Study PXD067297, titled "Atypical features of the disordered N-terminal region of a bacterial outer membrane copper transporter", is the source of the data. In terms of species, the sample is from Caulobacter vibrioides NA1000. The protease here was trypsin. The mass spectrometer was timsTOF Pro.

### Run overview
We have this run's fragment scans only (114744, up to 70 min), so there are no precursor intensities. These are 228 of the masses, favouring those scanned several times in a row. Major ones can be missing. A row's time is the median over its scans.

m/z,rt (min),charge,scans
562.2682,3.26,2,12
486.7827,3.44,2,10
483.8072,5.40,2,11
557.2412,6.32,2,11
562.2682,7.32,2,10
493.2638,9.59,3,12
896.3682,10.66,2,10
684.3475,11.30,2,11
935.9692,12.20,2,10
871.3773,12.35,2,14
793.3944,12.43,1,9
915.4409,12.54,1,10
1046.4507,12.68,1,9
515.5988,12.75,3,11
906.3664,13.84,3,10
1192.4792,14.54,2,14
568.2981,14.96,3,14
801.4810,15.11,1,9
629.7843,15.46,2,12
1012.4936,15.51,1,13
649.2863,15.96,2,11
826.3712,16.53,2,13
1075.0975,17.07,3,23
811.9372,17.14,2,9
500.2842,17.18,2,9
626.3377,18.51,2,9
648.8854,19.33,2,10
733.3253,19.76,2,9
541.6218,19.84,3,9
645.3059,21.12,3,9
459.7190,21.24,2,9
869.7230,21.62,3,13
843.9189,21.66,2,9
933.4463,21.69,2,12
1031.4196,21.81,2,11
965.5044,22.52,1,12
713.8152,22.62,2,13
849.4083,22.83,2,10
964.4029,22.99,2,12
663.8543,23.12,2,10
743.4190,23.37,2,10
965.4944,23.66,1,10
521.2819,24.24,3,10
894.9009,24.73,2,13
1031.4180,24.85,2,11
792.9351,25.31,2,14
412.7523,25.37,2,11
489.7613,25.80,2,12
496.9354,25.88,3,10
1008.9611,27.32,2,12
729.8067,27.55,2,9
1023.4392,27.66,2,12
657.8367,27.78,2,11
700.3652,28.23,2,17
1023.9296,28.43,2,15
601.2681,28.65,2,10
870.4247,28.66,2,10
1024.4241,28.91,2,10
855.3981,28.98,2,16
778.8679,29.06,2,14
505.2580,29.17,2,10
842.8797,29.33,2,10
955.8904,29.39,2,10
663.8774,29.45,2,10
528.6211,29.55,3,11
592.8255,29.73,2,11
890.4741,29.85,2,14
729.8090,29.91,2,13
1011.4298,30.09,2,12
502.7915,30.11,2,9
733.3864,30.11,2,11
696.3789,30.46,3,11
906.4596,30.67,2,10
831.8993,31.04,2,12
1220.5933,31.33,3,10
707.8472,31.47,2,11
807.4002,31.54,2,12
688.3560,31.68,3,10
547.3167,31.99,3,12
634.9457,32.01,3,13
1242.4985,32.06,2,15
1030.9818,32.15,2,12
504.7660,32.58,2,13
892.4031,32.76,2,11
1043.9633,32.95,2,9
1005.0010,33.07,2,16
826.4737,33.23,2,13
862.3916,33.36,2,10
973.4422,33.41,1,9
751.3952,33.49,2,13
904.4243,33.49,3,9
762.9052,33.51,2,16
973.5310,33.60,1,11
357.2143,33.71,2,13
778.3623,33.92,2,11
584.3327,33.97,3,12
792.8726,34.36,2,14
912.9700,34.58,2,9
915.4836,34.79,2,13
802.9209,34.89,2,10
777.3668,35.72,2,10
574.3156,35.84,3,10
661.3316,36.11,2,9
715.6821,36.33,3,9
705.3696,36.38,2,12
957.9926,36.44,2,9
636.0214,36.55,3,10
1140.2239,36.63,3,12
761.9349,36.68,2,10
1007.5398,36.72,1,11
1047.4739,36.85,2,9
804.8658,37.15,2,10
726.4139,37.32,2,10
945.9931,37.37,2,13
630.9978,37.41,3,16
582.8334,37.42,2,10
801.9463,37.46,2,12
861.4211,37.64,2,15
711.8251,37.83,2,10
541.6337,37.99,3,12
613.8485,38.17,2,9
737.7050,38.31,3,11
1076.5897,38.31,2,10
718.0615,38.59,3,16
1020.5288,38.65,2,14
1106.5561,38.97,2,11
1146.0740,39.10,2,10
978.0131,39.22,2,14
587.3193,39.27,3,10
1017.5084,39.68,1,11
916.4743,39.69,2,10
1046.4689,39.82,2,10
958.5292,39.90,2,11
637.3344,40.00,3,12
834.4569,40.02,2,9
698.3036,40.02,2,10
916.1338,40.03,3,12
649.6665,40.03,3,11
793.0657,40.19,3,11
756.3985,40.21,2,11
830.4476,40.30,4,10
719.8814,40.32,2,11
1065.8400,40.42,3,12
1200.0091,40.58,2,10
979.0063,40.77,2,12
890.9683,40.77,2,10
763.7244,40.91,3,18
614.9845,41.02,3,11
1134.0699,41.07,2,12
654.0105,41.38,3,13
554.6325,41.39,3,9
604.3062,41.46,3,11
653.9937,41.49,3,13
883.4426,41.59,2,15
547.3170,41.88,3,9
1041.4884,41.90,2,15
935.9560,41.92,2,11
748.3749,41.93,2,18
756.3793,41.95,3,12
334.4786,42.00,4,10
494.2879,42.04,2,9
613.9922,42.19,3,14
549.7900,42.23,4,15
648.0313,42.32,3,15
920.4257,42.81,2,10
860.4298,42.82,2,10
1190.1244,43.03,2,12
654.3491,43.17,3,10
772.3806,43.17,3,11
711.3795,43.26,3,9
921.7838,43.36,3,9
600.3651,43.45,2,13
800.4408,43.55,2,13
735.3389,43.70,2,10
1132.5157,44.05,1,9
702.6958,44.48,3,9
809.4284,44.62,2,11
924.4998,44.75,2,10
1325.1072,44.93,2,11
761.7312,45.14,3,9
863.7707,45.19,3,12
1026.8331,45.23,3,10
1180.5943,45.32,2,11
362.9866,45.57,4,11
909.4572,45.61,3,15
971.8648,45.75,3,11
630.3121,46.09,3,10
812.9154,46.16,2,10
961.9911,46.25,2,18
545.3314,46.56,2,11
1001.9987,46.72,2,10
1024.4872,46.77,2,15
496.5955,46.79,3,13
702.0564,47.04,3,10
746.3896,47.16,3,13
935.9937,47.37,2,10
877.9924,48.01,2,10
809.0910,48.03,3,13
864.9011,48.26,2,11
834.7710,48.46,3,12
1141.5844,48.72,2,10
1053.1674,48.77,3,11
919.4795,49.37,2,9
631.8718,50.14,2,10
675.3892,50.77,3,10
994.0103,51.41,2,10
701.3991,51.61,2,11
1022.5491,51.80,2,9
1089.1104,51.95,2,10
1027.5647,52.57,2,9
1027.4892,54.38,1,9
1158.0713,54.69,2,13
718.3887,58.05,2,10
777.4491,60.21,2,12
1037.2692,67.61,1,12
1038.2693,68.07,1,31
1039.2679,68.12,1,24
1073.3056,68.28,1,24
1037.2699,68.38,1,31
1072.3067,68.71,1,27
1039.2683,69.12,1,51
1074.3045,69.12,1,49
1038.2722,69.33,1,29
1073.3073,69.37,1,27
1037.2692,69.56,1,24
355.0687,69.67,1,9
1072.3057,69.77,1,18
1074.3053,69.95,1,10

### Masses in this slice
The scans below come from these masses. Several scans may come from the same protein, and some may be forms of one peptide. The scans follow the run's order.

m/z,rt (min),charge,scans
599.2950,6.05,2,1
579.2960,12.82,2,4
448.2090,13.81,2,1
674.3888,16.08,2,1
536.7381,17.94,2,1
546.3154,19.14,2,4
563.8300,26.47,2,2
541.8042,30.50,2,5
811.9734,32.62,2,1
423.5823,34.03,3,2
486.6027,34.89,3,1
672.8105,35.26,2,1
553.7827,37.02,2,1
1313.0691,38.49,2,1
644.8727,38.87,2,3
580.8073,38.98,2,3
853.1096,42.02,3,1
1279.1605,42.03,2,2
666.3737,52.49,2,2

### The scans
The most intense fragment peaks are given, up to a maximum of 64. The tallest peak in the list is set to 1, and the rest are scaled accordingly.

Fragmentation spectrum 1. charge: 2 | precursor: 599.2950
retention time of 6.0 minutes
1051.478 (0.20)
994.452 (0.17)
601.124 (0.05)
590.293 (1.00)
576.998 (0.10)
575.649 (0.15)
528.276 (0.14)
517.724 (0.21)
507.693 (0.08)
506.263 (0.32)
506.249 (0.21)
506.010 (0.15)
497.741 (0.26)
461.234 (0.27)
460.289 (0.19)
Annotation: 460.289 -> y5, 497.741 -> b10++, 506.263 -> y10++, 517.724 -> b11-NH3++, 590.293 -> parent-H2O++, 994.452 -> b10, 1051.478 -> b11
Top candidate: ADHGLEDKGAGK (confidence 0.90)
Source protein: Histidinol-phosphatase (CCNA_02335, A0A0H3CA67)

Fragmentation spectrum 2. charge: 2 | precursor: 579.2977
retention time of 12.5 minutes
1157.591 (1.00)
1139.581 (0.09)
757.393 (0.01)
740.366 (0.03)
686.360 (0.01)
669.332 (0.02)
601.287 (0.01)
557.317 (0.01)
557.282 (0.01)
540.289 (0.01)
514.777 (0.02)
Annotation: 514.777 -> y9++, 540.289 -> y4-NH3, 557.317 -> y4, 601.287 -> b6, 669.332 -> y5-NH3, 686.360 -> y5, 740.366 -> y6-NH3, 757.393 -> y6, 1157.591 -> parent
Top candidate: ETGLAEERPR (confidence 0.90)
Source protein: Endolytic murein transglycosylase (mltG, A0A0H3C7B6)

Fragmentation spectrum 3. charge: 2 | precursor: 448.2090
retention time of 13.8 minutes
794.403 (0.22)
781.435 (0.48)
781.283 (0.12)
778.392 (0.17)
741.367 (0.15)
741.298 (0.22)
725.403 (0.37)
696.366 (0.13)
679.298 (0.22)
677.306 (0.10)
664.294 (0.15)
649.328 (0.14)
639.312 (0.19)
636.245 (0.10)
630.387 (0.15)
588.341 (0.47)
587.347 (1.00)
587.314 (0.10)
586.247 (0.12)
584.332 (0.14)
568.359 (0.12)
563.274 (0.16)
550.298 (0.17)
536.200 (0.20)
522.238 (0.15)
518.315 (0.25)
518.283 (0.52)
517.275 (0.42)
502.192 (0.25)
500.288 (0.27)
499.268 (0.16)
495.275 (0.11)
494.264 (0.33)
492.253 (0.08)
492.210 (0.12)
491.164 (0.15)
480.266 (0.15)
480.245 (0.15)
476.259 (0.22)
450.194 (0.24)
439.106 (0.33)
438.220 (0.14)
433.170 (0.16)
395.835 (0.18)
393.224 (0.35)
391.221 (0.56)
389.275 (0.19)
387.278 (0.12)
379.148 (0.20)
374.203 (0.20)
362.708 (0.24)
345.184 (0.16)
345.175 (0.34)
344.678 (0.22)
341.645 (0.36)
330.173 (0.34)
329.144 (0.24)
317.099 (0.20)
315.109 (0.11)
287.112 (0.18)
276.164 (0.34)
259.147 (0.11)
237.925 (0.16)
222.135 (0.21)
Annotation: 276.164 -> y2, 345.184 -> y3-H2O, 379.148 -> b3, 499.268 -> y5-H2O, 517.275 -> y5, 677.306 -> y6
Top candidate: AFC[Carbamidomethyl]PGSTR (confidence 0.90)
Source protein: Uncharacterized protein (CCNA_00038, A0A0H3C3M3)

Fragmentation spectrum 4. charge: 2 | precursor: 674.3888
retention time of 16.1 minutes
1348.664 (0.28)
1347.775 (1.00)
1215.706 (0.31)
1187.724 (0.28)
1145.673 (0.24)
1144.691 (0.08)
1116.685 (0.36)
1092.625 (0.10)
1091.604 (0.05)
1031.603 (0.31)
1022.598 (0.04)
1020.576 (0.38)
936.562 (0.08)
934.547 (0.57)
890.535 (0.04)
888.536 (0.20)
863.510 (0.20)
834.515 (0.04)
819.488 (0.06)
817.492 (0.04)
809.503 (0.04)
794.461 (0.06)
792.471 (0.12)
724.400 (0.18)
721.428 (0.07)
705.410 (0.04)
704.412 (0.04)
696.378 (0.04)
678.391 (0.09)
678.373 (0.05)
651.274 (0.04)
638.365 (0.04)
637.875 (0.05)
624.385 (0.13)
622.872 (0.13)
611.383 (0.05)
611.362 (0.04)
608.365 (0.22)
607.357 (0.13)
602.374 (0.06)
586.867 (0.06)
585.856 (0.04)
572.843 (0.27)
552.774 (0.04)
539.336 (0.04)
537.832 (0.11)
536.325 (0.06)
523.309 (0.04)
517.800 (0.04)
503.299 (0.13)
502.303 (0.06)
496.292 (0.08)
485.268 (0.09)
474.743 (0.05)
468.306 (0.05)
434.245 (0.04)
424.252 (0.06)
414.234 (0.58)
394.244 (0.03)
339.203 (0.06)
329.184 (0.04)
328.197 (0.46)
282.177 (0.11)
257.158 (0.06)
Annotation: 257.158 -> b3, 328.197 -> b4, 339.203 -> PLAG internal, 394.244 -> PAKP internal, 414.234 -> y5, 485.268 -> y6, 496.292 -> b6, 572.843 -> b13++, 607.357 -> b7-NH3, 608.365 -> b14++, 624.385 -> b7, 704.412 -> b8-NH3, 721.428 -> b8, 724.400 -> y9, 792.471 -> b9, 863.510 -> b10, 934.547 -> b11, 1020.576 -> y12, 1031.603 -> b12, 1091.604 -> y13, 1116.685 -> a13, 1144.691 -> b13, 1187.724 -> a14, 1215.706 -> b14, 1347.775 -> parent
Top candidate: AGKAPAKPAAAPLAGG (confidence 0.99)
Source protein: Endolytic murein transglycosylase (mltG, A0A0H3C7B6)

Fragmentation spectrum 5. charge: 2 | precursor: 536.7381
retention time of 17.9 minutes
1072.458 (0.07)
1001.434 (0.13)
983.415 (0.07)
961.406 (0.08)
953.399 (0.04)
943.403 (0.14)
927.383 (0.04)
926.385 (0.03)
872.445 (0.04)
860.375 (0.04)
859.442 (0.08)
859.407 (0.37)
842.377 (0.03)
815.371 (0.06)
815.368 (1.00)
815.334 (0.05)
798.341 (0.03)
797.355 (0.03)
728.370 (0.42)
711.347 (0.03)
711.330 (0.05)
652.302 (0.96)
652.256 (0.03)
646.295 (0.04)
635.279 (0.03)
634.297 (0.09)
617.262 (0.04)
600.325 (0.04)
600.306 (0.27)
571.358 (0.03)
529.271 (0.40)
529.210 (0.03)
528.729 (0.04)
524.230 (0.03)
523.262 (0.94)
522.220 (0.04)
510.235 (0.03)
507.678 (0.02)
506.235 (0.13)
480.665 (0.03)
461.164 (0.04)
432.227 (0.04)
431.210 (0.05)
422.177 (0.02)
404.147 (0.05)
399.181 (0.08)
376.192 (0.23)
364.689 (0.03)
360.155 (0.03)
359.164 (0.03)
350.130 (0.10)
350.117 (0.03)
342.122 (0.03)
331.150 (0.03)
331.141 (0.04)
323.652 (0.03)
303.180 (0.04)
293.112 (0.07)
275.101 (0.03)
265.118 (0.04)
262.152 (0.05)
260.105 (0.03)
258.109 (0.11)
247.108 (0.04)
Annotation: 258.109 -> b3, 262.152 -> y2, 265.118 -> EY-CO internal, 275.101 -> EY-H2O internal, 293.112 -> EY internal, 359.164 -> y3-NH3, 376.192 -> y3, 399.181 -> y6-H2O++, 506.235 -> y4-NH3, 523.262 -> y4, 634.297 -> y5-H2O, 635.279 -> y5-NH3, 652.302 -> y5, 797.355 -> y6-H2O, 798.341 -> y6-NH3, 815.368 -> y6, 927.383 -> y7-NH3, 983.415 -> y8-H2O, 1001.434 -> y8
Top candidate: AGEYEFNSR (confidence 0.99)
Source protein: Endolytic murein transglycosylase (mltG, A0A0H3C7B6)
Further peaks fit a co-eluting peptide: TIMQAPEQR (2+), giving 303.180 -> y2, 529.271 -> y4, 600.306 -> y5, 728.370 -> y6, 859.407 -> y7

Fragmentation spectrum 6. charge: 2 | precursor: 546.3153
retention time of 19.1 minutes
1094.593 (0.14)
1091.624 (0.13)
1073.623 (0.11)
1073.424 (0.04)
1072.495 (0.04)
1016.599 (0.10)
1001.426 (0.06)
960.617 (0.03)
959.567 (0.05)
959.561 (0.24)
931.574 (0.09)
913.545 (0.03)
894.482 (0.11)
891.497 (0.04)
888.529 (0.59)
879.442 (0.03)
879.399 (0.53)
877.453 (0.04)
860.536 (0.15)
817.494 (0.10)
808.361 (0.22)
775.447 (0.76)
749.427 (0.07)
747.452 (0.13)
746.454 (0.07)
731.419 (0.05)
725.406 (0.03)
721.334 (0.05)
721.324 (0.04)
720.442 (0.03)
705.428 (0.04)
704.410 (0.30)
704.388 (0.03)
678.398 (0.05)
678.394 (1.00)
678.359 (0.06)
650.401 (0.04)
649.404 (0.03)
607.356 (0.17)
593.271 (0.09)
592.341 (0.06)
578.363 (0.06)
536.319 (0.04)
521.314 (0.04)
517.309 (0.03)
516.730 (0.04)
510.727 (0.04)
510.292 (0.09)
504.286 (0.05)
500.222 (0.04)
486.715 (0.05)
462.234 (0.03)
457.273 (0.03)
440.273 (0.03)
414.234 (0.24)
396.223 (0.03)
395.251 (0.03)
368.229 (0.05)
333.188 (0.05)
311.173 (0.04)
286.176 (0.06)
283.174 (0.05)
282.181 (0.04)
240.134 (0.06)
Compared with scan 4, this peptide measures about 256.15 Da lighter. The peaks in common include that scan's y5. Moved by the same mass: scan 4's b7 to 368.229 (b4 here), b9 to 536.319 (b6 here), b10 to 607.356 (b7 here), b11 to 678.394 (b8 here), b12 to 775.447 (b9 here).
Annotation: 240.134 -> b3, 282.181 -> APL internal, 311.173 -> PAAA internal, 368.229 -> b4, 414.234 -> y5, 536.319 -> b6, 607.356 -> b7, 650.401 -> a8, 678.394 -> b8, 747.452 -> a9, 775.447 -> b9, 860.536 -> a10, 888.529 -> b10, 931.574 -> a11, 959.567 -> b11, 1091.624 -> parent
Top candidate: APAKPAAAPLAGG (confidence 0.99)
Source protein: Endolytic murein transglycosylase (mltG, A0A0H3C7B6)
Further peaks fit a co-eluting peptide: TIASQMESAR (2+), giving 286.176 -> b3, 333.188 -> y3, 462.234 -> y4, 593.271 -> y5, 721.334 -> y6, 808.361 -> y7, 879.399 -> y8

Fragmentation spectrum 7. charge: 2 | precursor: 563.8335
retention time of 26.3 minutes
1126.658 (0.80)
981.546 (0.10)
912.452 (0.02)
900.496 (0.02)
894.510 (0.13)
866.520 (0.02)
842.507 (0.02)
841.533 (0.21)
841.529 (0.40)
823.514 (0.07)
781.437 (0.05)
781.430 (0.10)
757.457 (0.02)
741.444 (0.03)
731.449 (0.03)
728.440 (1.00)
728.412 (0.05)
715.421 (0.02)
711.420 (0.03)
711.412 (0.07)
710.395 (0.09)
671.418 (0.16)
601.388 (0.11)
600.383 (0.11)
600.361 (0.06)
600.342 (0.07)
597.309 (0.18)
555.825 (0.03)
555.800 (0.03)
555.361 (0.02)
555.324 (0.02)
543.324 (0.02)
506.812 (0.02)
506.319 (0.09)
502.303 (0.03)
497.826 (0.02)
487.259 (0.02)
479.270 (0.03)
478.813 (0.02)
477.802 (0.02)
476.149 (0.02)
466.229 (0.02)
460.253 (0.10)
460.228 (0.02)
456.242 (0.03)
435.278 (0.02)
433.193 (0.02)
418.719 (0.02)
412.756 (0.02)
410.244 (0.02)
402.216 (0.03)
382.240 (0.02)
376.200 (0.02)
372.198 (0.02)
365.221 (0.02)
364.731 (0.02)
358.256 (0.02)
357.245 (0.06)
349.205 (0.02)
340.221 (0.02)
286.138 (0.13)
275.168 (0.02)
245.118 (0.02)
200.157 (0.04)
Annotation: 286.138 -> b3, 340.221 -> y3-NH3, 357.245 -> y3, 364.731 -> y7++, 372.198 -> GASR internal, 412.756 -> y8-NH3++, 456.242 -> b5, 477.802 -> y9++, 506.319 -> y10++, 555.324 -> parent-NH3++, 555.825 -> parent-NH3++ isotope, 600.383 -> y5, 671.418 -> y6, 711.412 -> y7-NH3, 728.440 -> y7, 823.514 -> y8-H2O, 841.529 -> y8, 1126.658 -> parent
Top candidate: DGLLGASRPLK (confidence 0.50); or DGLLGASRPIK (confidence 0.50)
Source protein: Uncharacterized protein (CCNA_00038, A0A0H3C3M3)

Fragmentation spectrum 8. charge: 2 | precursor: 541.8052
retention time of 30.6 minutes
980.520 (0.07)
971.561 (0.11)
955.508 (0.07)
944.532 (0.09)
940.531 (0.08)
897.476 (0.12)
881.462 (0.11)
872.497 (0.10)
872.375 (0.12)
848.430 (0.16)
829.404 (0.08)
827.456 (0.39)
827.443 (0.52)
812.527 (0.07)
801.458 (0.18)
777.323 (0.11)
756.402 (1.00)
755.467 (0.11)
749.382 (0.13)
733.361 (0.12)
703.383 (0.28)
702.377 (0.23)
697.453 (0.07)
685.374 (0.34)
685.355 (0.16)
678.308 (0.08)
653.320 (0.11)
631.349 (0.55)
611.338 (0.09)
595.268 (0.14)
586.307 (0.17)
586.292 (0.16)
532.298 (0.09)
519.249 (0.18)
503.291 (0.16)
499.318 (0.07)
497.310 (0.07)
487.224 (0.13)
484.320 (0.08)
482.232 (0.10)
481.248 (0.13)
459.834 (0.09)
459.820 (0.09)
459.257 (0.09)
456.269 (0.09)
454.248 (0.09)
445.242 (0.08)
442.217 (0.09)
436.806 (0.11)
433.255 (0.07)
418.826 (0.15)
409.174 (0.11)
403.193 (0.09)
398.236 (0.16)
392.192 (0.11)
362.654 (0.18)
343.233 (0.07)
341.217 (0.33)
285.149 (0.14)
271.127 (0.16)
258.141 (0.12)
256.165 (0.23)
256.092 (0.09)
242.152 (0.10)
Annotation: 256.165 -> b3, 341.217 -> y3, 398.236 -> b5, 497.310 -> b6, 586.307 -> y5, 685.374 -> y6, 756.402 -> y7, 827.443 -> y8, 940.531 -> y9
Top candidate: AALAAVMNPPK (confidence 0.99)
Source protein: Endolytic murein transglycosylase (mltG, A0A0H3C7B6)

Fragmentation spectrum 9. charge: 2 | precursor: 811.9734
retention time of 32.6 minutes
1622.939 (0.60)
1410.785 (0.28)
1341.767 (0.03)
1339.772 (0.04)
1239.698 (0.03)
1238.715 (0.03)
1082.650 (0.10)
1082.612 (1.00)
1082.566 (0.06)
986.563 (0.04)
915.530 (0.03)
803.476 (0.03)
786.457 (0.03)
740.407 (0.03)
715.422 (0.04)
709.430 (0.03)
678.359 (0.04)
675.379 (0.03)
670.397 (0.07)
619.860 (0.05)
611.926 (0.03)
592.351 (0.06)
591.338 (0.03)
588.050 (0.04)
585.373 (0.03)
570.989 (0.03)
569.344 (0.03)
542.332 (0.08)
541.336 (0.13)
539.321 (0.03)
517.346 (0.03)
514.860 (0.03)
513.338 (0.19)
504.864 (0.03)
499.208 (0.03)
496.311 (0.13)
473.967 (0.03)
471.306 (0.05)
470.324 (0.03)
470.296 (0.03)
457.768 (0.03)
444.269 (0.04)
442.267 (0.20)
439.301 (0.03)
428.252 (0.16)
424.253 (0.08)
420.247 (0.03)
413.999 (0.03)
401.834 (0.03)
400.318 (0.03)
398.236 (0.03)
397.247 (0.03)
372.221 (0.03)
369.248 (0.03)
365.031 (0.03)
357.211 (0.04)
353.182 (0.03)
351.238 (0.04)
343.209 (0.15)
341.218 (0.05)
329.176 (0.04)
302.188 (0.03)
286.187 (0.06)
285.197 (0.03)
Annotation: 343.209 -> y3, 424.253 -> b5-H2O, 442.267 -> b5, 457.768 -> y8++, 471.306 -> y4, 513.338 -> a6, 541.336 -> b6, 591.338 -> y11++, 619.860 -> y12++, 709.430 -> b8, 715.422 -> y6, 786.457 -> y7, 803.476 -> parent-NH3++, 1082.612 -> y10, 1238.715 -> y12, 1339.772 -> y13, 1410.785 -> y14, 1622.939 -> parent
Top candidate: VLATGVPAQAMLKPAR (confidence 0.99)
Source protein: Uncharacterized protein (CCNA_00038, A0A0H3C3M3)

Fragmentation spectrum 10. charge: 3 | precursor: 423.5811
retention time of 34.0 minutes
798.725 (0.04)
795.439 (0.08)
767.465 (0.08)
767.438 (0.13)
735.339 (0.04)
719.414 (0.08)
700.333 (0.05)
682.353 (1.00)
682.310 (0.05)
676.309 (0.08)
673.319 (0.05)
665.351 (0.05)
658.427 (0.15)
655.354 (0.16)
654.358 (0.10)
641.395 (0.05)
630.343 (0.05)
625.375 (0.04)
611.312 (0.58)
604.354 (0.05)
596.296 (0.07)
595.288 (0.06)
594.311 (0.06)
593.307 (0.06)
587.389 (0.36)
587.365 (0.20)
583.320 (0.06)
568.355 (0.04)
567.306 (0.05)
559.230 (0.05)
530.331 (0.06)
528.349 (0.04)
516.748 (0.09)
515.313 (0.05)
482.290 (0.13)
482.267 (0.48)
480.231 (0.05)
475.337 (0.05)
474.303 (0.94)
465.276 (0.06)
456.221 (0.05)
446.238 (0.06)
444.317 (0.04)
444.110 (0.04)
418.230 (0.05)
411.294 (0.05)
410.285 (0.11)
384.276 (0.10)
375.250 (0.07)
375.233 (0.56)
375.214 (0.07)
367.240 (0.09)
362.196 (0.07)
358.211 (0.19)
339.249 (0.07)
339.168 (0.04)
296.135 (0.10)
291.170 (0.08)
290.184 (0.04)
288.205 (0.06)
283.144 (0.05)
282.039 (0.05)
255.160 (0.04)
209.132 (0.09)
Annotation: 288.205 -> y2, 339.249 -> a3, 358.211 -> y3-NH3, 367.240 -> b3, 375.233 -> y3, 474.303 -> y4, 482.267 -> b4, 583.320 -> a5, 587.389 -> y5, 593.307 -> b5-H2O, 611.312 -> b5, 641.395 -> y6-NH3, 654.358 -> a6, 658.427 -> y6, 682.353 -> b6, 767.438 -> a7, 795.439 -> b7
Top candidate: RPLDEALVSLR (confidence 0.99)
Source protein: Histidinol-phosphatase (CCNA_02335, A0A0H3CA67)

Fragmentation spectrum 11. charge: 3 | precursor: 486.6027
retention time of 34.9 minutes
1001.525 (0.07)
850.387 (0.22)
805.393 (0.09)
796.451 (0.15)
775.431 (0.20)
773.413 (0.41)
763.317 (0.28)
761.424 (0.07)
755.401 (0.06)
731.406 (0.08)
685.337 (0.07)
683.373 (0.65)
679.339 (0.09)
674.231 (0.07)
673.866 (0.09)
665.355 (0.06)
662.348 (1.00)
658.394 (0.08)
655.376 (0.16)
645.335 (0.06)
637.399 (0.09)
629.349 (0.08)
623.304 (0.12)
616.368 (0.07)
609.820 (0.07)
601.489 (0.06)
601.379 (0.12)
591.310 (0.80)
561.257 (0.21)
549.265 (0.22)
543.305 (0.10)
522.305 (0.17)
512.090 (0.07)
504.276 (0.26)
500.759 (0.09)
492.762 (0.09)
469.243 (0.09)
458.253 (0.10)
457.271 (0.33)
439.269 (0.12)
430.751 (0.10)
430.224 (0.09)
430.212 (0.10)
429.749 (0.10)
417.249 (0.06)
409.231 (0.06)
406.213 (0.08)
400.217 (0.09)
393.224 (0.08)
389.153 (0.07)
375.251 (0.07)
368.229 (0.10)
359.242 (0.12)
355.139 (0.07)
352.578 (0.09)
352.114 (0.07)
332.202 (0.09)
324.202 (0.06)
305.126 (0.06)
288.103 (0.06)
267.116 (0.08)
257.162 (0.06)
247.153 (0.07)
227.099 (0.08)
Annotation: 257.162 -> b3, 400.217 -> y3-NH3, 417.249 -> y3, 439.269 -> b5-H2O, 504.276 -> y4, 591.310 -> y5, 655.376 -> a7, 662.348 -> y6, 665.355 -> y13++, 683.373 -> b7, 775.431 -> y7, 796.451 -> b8, 1001.525 -> y9
Top candidate: KGASLPEIASSLER (confidence 0.99)
Source protein: Endolytic murein transglycosylase (mltG, A0A0H3C7B6)

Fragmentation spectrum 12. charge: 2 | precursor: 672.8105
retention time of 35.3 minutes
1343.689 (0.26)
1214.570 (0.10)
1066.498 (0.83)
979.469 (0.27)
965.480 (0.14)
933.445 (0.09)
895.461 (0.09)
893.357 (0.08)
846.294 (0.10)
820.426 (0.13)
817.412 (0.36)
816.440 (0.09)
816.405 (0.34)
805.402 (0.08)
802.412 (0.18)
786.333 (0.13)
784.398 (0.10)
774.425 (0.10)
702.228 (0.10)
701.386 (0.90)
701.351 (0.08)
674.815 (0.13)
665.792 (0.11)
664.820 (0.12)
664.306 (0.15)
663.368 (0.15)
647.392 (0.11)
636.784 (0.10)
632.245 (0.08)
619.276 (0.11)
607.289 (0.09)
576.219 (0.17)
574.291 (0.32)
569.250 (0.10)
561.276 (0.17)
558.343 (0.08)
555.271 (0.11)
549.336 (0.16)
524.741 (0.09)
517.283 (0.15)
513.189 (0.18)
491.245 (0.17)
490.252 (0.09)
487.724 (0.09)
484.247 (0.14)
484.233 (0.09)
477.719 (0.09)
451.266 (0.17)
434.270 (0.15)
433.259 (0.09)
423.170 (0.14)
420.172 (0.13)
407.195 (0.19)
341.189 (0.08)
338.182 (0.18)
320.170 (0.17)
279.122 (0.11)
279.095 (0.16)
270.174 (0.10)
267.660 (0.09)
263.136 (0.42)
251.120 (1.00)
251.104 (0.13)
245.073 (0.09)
Annotation: 251.120 -> a2, 491.245 -> y5, 555.271 -> PISADA internal, 607.289 -> y11++, 701.386 -> y7, 816.405 -> y8, 979.469 -> y9, 1066.498 -> y10
Top candidate: MFSYDPISADAK (confidence 0.99)
Source protein: Uncharacterized protein (CCNA_00038, A0A0H3C3M3)

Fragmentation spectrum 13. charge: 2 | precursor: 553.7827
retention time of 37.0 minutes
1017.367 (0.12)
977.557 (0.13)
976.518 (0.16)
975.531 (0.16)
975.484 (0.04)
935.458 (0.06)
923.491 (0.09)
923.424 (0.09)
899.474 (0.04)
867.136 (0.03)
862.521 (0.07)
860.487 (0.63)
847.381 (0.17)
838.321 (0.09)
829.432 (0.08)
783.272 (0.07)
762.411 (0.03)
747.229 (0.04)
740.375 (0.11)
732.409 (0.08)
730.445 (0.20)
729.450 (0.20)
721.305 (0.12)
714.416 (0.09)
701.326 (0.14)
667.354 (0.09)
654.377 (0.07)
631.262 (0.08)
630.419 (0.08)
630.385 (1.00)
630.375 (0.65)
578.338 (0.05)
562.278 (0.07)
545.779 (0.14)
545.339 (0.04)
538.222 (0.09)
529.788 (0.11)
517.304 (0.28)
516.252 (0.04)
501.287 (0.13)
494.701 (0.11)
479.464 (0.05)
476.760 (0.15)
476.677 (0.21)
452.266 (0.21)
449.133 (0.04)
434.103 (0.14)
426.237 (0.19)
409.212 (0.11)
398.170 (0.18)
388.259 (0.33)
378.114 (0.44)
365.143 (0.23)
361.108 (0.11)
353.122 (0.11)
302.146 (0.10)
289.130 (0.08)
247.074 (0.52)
Annotation: 247.074 -> b2, 378.114 -> b3, 388.259 -> y4, 517.304 -> y5, 630.385 -> y6, 729.450 -> y7, 847.381 -> b8, 860.487 -> y8, 975.531 -> y9
Top candidate: MDMVIEAGLK (confidence 0.99)
Source protein: Histidinol-phosphatase (CCNA_02335, A0A0H3CA67)

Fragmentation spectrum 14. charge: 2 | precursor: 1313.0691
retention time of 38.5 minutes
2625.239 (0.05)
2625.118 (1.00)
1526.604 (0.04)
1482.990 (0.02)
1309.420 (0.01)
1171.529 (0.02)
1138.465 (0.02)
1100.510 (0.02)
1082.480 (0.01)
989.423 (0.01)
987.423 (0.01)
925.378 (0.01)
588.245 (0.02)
Annotation: 588.245 -> b5, 925.378 -> y8, 987.423 -> b9, 1082.480 -> b10-H2O, 1100.510 -> b10, 1171.529 -> b11, 2625.118 -> parent
Top candidate: EC[Carbamidomethyl]ANINDAVIATTDPDAC[Carbamidomethyl]FDGAER (confidence 0.60)
Source protein: Histidinol-phosphatase (CCNA_02335, A0A0H3CA67), if the peptide is right

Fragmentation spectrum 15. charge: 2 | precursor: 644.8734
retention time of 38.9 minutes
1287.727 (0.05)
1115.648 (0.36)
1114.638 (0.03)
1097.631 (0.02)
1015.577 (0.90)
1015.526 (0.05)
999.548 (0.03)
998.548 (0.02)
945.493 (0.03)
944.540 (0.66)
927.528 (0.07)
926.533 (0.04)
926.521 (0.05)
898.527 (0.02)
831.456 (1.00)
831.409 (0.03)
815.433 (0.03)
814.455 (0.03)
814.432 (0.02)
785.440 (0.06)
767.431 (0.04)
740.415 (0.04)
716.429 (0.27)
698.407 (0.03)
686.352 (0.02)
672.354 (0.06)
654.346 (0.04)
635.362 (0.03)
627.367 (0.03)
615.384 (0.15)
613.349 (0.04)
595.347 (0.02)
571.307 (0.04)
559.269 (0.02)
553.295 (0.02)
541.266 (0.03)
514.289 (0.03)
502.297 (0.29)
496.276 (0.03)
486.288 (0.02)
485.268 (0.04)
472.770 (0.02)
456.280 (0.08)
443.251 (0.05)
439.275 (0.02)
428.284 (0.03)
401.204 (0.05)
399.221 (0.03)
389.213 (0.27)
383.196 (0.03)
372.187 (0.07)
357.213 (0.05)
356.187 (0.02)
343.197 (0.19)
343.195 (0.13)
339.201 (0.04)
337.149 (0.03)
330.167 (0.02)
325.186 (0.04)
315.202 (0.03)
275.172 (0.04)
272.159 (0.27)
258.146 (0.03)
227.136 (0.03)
Annotation: -
Top candidate: no confident match

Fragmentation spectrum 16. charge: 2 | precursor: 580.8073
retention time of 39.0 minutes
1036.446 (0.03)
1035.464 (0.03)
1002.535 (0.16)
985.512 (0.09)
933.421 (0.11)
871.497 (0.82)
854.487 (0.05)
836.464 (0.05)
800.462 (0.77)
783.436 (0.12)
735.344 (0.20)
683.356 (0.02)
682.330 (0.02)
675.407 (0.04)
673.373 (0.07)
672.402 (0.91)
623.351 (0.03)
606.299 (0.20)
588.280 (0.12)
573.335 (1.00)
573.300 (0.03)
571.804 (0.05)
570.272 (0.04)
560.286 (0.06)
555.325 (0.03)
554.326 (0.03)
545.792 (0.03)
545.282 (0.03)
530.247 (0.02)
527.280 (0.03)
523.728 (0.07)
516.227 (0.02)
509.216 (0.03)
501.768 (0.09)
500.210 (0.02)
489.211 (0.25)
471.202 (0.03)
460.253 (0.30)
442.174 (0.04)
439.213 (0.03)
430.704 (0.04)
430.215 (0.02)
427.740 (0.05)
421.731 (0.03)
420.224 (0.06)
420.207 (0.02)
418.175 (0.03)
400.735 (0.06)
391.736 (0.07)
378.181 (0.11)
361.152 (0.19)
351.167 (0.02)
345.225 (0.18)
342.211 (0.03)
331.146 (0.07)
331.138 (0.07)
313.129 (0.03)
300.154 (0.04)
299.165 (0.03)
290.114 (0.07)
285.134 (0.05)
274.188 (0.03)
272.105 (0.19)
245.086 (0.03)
Annotation: 272.105 -> b3-H2O, 274.188 -> y2, 290.114 -> b3, 300.154 -> LDA internal, 345.225 -> y3, 361.152 -> b4, 400.735 -> y7++, 418.175 -> SMAQ internal, 427.740 -> y8-NH3++, 460.253 -> y4, 471.202 -> b5-H2O, 489.211 -> b5, 501.768 -> y9++, 545.282 -> y10++, 555.325 -> y5-H2O, 560.286 -> a6, 570.272 -> b6-H2O, 571.804 -> parent-H2O++, 573.335 -> y5, 588.280 -> b6, 672.402 -> y6, 683.356 -> b7-H2O, 783.436 -> y7-NH3, 800.462 -> y7, 871.497 -> y8, 985.512 -> y9-NH3, 1002.535 -> y9
Top candidate: ASMAQVLDAVR (confidence 0.99)
Source protein: Endolytic murein transglycosylase (mltG, A0A0H3C7B6)

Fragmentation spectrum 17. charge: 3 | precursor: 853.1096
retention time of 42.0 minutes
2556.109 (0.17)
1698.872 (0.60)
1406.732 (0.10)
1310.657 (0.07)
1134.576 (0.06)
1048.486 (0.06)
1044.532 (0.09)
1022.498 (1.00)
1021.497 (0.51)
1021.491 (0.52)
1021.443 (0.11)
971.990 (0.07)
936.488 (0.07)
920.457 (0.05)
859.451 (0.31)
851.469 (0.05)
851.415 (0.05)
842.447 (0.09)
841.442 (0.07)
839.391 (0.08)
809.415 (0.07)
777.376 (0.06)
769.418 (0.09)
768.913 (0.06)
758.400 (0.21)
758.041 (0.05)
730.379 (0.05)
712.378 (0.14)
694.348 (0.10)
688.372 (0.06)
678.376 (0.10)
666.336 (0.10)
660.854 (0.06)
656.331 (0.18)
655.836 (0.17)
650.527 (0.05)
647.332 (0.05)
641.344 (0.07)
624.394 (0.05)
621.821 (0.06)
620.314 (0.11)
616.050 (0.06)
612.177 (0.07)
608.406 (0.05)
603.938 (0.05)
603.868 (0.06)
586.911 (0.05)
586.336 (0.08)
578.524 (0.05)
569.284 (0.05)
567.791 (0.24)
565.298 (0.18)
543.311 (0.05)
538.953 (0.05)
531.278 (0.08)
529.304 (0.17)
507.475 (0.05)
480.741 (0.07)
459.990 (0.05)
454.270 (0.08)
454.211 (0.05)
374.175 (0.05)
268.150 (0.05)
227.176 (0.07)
Annotation: 454.211 -> y7-NH3++, 454.270 -> b5-H2O, 529.304 -> b6, 565.298 -> PPEGAI internal, 567.791 -> y9++, 688.372 -> y12++, 694.348 -> y5, 758.400 -> b9, 777.376 -> y6-H2O, 841.442 -> b10-H2O, 859.451 -> b10, 1021.497 -> y8, 1134.576 -> y9, 1310.657 -> b15, 1698.872 -> y15
Top candidate: SAVLTGSAATPPEGAILPETYEVQR (confidence 0.90)
Source protein: Endolytic murein transglycosylase (mltG, A0A0H3C7B6)

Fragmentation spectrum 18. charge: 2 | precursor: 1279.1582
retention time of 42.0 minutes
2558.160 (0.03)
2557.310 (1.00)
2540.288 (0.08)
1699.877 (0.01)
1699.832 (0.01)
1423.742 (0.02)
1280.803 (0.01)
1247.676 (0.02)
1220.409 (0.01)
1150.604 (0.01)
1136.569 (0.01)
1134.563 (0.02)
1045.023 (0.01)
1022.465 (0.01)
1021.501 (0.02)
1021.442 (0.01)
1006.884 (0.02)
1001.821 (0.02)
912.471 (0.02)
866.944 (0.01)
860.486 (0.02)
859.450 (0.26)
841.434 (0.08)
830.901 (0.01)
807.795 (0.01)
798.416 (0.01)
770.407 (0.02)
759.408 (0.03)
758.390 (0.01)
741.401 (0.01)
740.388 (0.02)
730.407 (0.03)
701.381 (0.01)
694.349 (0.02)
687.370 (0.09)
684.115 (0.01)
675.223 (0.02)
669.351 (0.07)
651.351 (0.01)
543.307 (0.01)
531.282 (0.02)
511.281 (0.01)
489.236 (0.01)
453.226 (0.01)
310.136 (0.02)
Same neutral mass as scan 17, in a different charge state and at about the same time. The peaks in common include that scan's b9, b10, y5, y8 and y9.
Annotation: 511.281 -> b6-H2O, 531.282 -> y4, 669.351 -> b8-H2O, 687.370 -> b8, 694.349 -> y5, 730.407 -> a9, 740.388 -> b9-H2O, 758.390 -> b9, 841.434 -> b10-H2O, 859.450 -> b10, 1021.501 -> y8, 1134.563 -> y9, 1150.604 -> y22++, 1247.676 -> y10, 1423.742 -> b16, 2557.310 -> parent
Top candidate: SAVLTGSAATPPEGAILPETYEVQR (confidence 0.90)
Source protein: Endolytic murein transglycosylase (mltG, A0A0H3C7B6)

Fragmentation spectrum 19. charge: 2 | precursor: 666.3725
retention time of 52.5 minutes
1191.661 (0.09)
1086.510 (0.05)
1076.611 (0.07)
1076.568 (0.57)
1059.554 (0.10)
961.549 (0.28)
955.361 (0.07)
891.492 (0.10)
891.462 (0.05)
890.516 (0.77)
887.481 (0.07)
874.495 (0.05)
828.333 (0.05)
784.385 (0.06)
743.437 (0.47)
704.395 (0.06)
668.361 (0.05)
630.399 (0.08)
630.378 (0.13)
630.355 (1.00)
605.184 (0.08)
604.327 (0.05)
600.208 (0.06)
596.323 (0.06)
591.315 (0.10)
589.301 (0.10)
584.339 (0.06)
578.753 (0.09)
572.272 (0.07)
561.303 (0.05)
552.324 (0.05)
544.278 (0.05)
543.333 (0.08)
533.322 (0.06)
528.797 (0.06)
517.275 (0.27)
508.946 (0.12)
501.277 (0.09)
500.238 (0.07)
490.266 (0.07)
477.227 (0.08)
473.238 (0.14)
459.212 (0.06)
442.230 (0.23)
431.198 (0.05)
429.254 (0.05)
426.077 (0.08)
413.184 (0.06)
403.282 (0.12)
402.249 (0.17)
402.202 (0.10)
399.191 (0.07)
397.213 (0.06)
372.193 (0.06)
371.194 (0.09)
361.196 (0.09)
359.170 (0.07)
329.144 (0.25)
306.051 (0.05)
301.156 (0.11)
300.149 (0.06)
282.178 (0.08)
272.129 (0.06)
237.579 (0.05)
Annotation: 371.194 -> b4, 402.249 -> y3, 442.230 -> b5, 517.275 -> y4, 561.303 -> a6, 589.301 -> b6, 630.355 -> y5, 743.437 -> y6, 890.516 -> y7, 961.549 -> y8, 1059.554 -> y9-NH3, 1076.568 -> y9
Top candidate: AALDAFILDLNR (confidence 0.99)
Source protein: Histidinol-phosphatase (CCNA_02335, A0A0H3CA67)

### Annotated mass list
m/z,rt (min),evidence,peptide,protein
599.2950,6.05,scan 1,ADHGLEDKGAGK,Histidinol-phosphatase (A0A0H3CA67)
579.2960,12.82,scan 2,ETGLAEERPR,mltG
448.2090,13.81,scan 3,AFC[Carbamidomethyl]PGSTR,Uncharacterized protein (A0A0H3C3M3)
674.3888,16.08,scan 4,AGKAPAKPAAAPLAGG,mltG
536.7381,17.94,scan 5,AGEYEFNSR,mltG
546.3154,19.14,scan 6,APAKPAAAPLAGG,mltG
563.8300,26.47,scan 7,DGLLGASRPLK (I or L uncertain),Uncharacterized protein (A0A0H3C3M3)
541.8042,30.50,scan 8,AALAAVMNPPK,mltG
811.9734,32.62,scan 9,VLATGVPAQAMLKPAR,Uncharacterized protein (A0A0H3C3M3)
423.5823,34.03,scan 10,RPLDEALVSLR,Histidinol-phosphatase (A0A0H3CA67)
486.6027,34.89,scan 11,KGASLPEIASSLER,mltG
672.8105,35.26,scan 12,MFSYDPISADAK,Uncharacterized protein (A0A0H3C3M3)
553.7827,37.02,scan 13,MDMVIEAGLK,Histidinol-phosphatase (A0A0H3CA67)
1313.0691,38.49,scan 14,EC[Carbamidomethyl]ANINDAVIATTDPDAC[Carbamidomethyl]FDGAER (uncertain),"Histidinol-phosphatase (A0A0H3CA67), if the peptide is right"
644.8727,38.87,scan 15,unassigned,-
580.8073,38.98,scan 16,ASMAQVLDAVR,mltG
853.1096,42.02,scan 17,SAVLTGSAATPPEGAILPETYEVQR,mltG
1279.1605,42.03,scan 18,SAVLTGSAATPPEGAILPETYEVQR,mltG
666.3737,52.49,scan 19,AALDAFILDLNR,Histidinol-phosphatase (A0A0H3CA67)

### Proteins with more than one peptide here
- Scans 1, 10, 13 and 19: 4 peptides of Histidinol-phosphatase (CCNA_02335, A0A0H3CA67). These scans cover residues 9-20, 32-43, 215-224 and 264-274 of its 278 residues. Scan 14 may belong here too.
- Scans 2, 4, 5, 6, 8, 11, 16, 17 and 18: 8 peptides of Endolytic murein transglycosylase (mltG, A0A0H3C7B6). These scans cover residues 73-86, 111-130, 157-181, 229-238, 303-313 and 351-366 of its 366 residues.
- Scans 3, 7, 9 and 12: 4 peptides of Uncharacterized protein (CCNA_00038, A0A0H3C3M3). These scans cover residues 29-40, 53-79 and 116-123 of its 191 residues.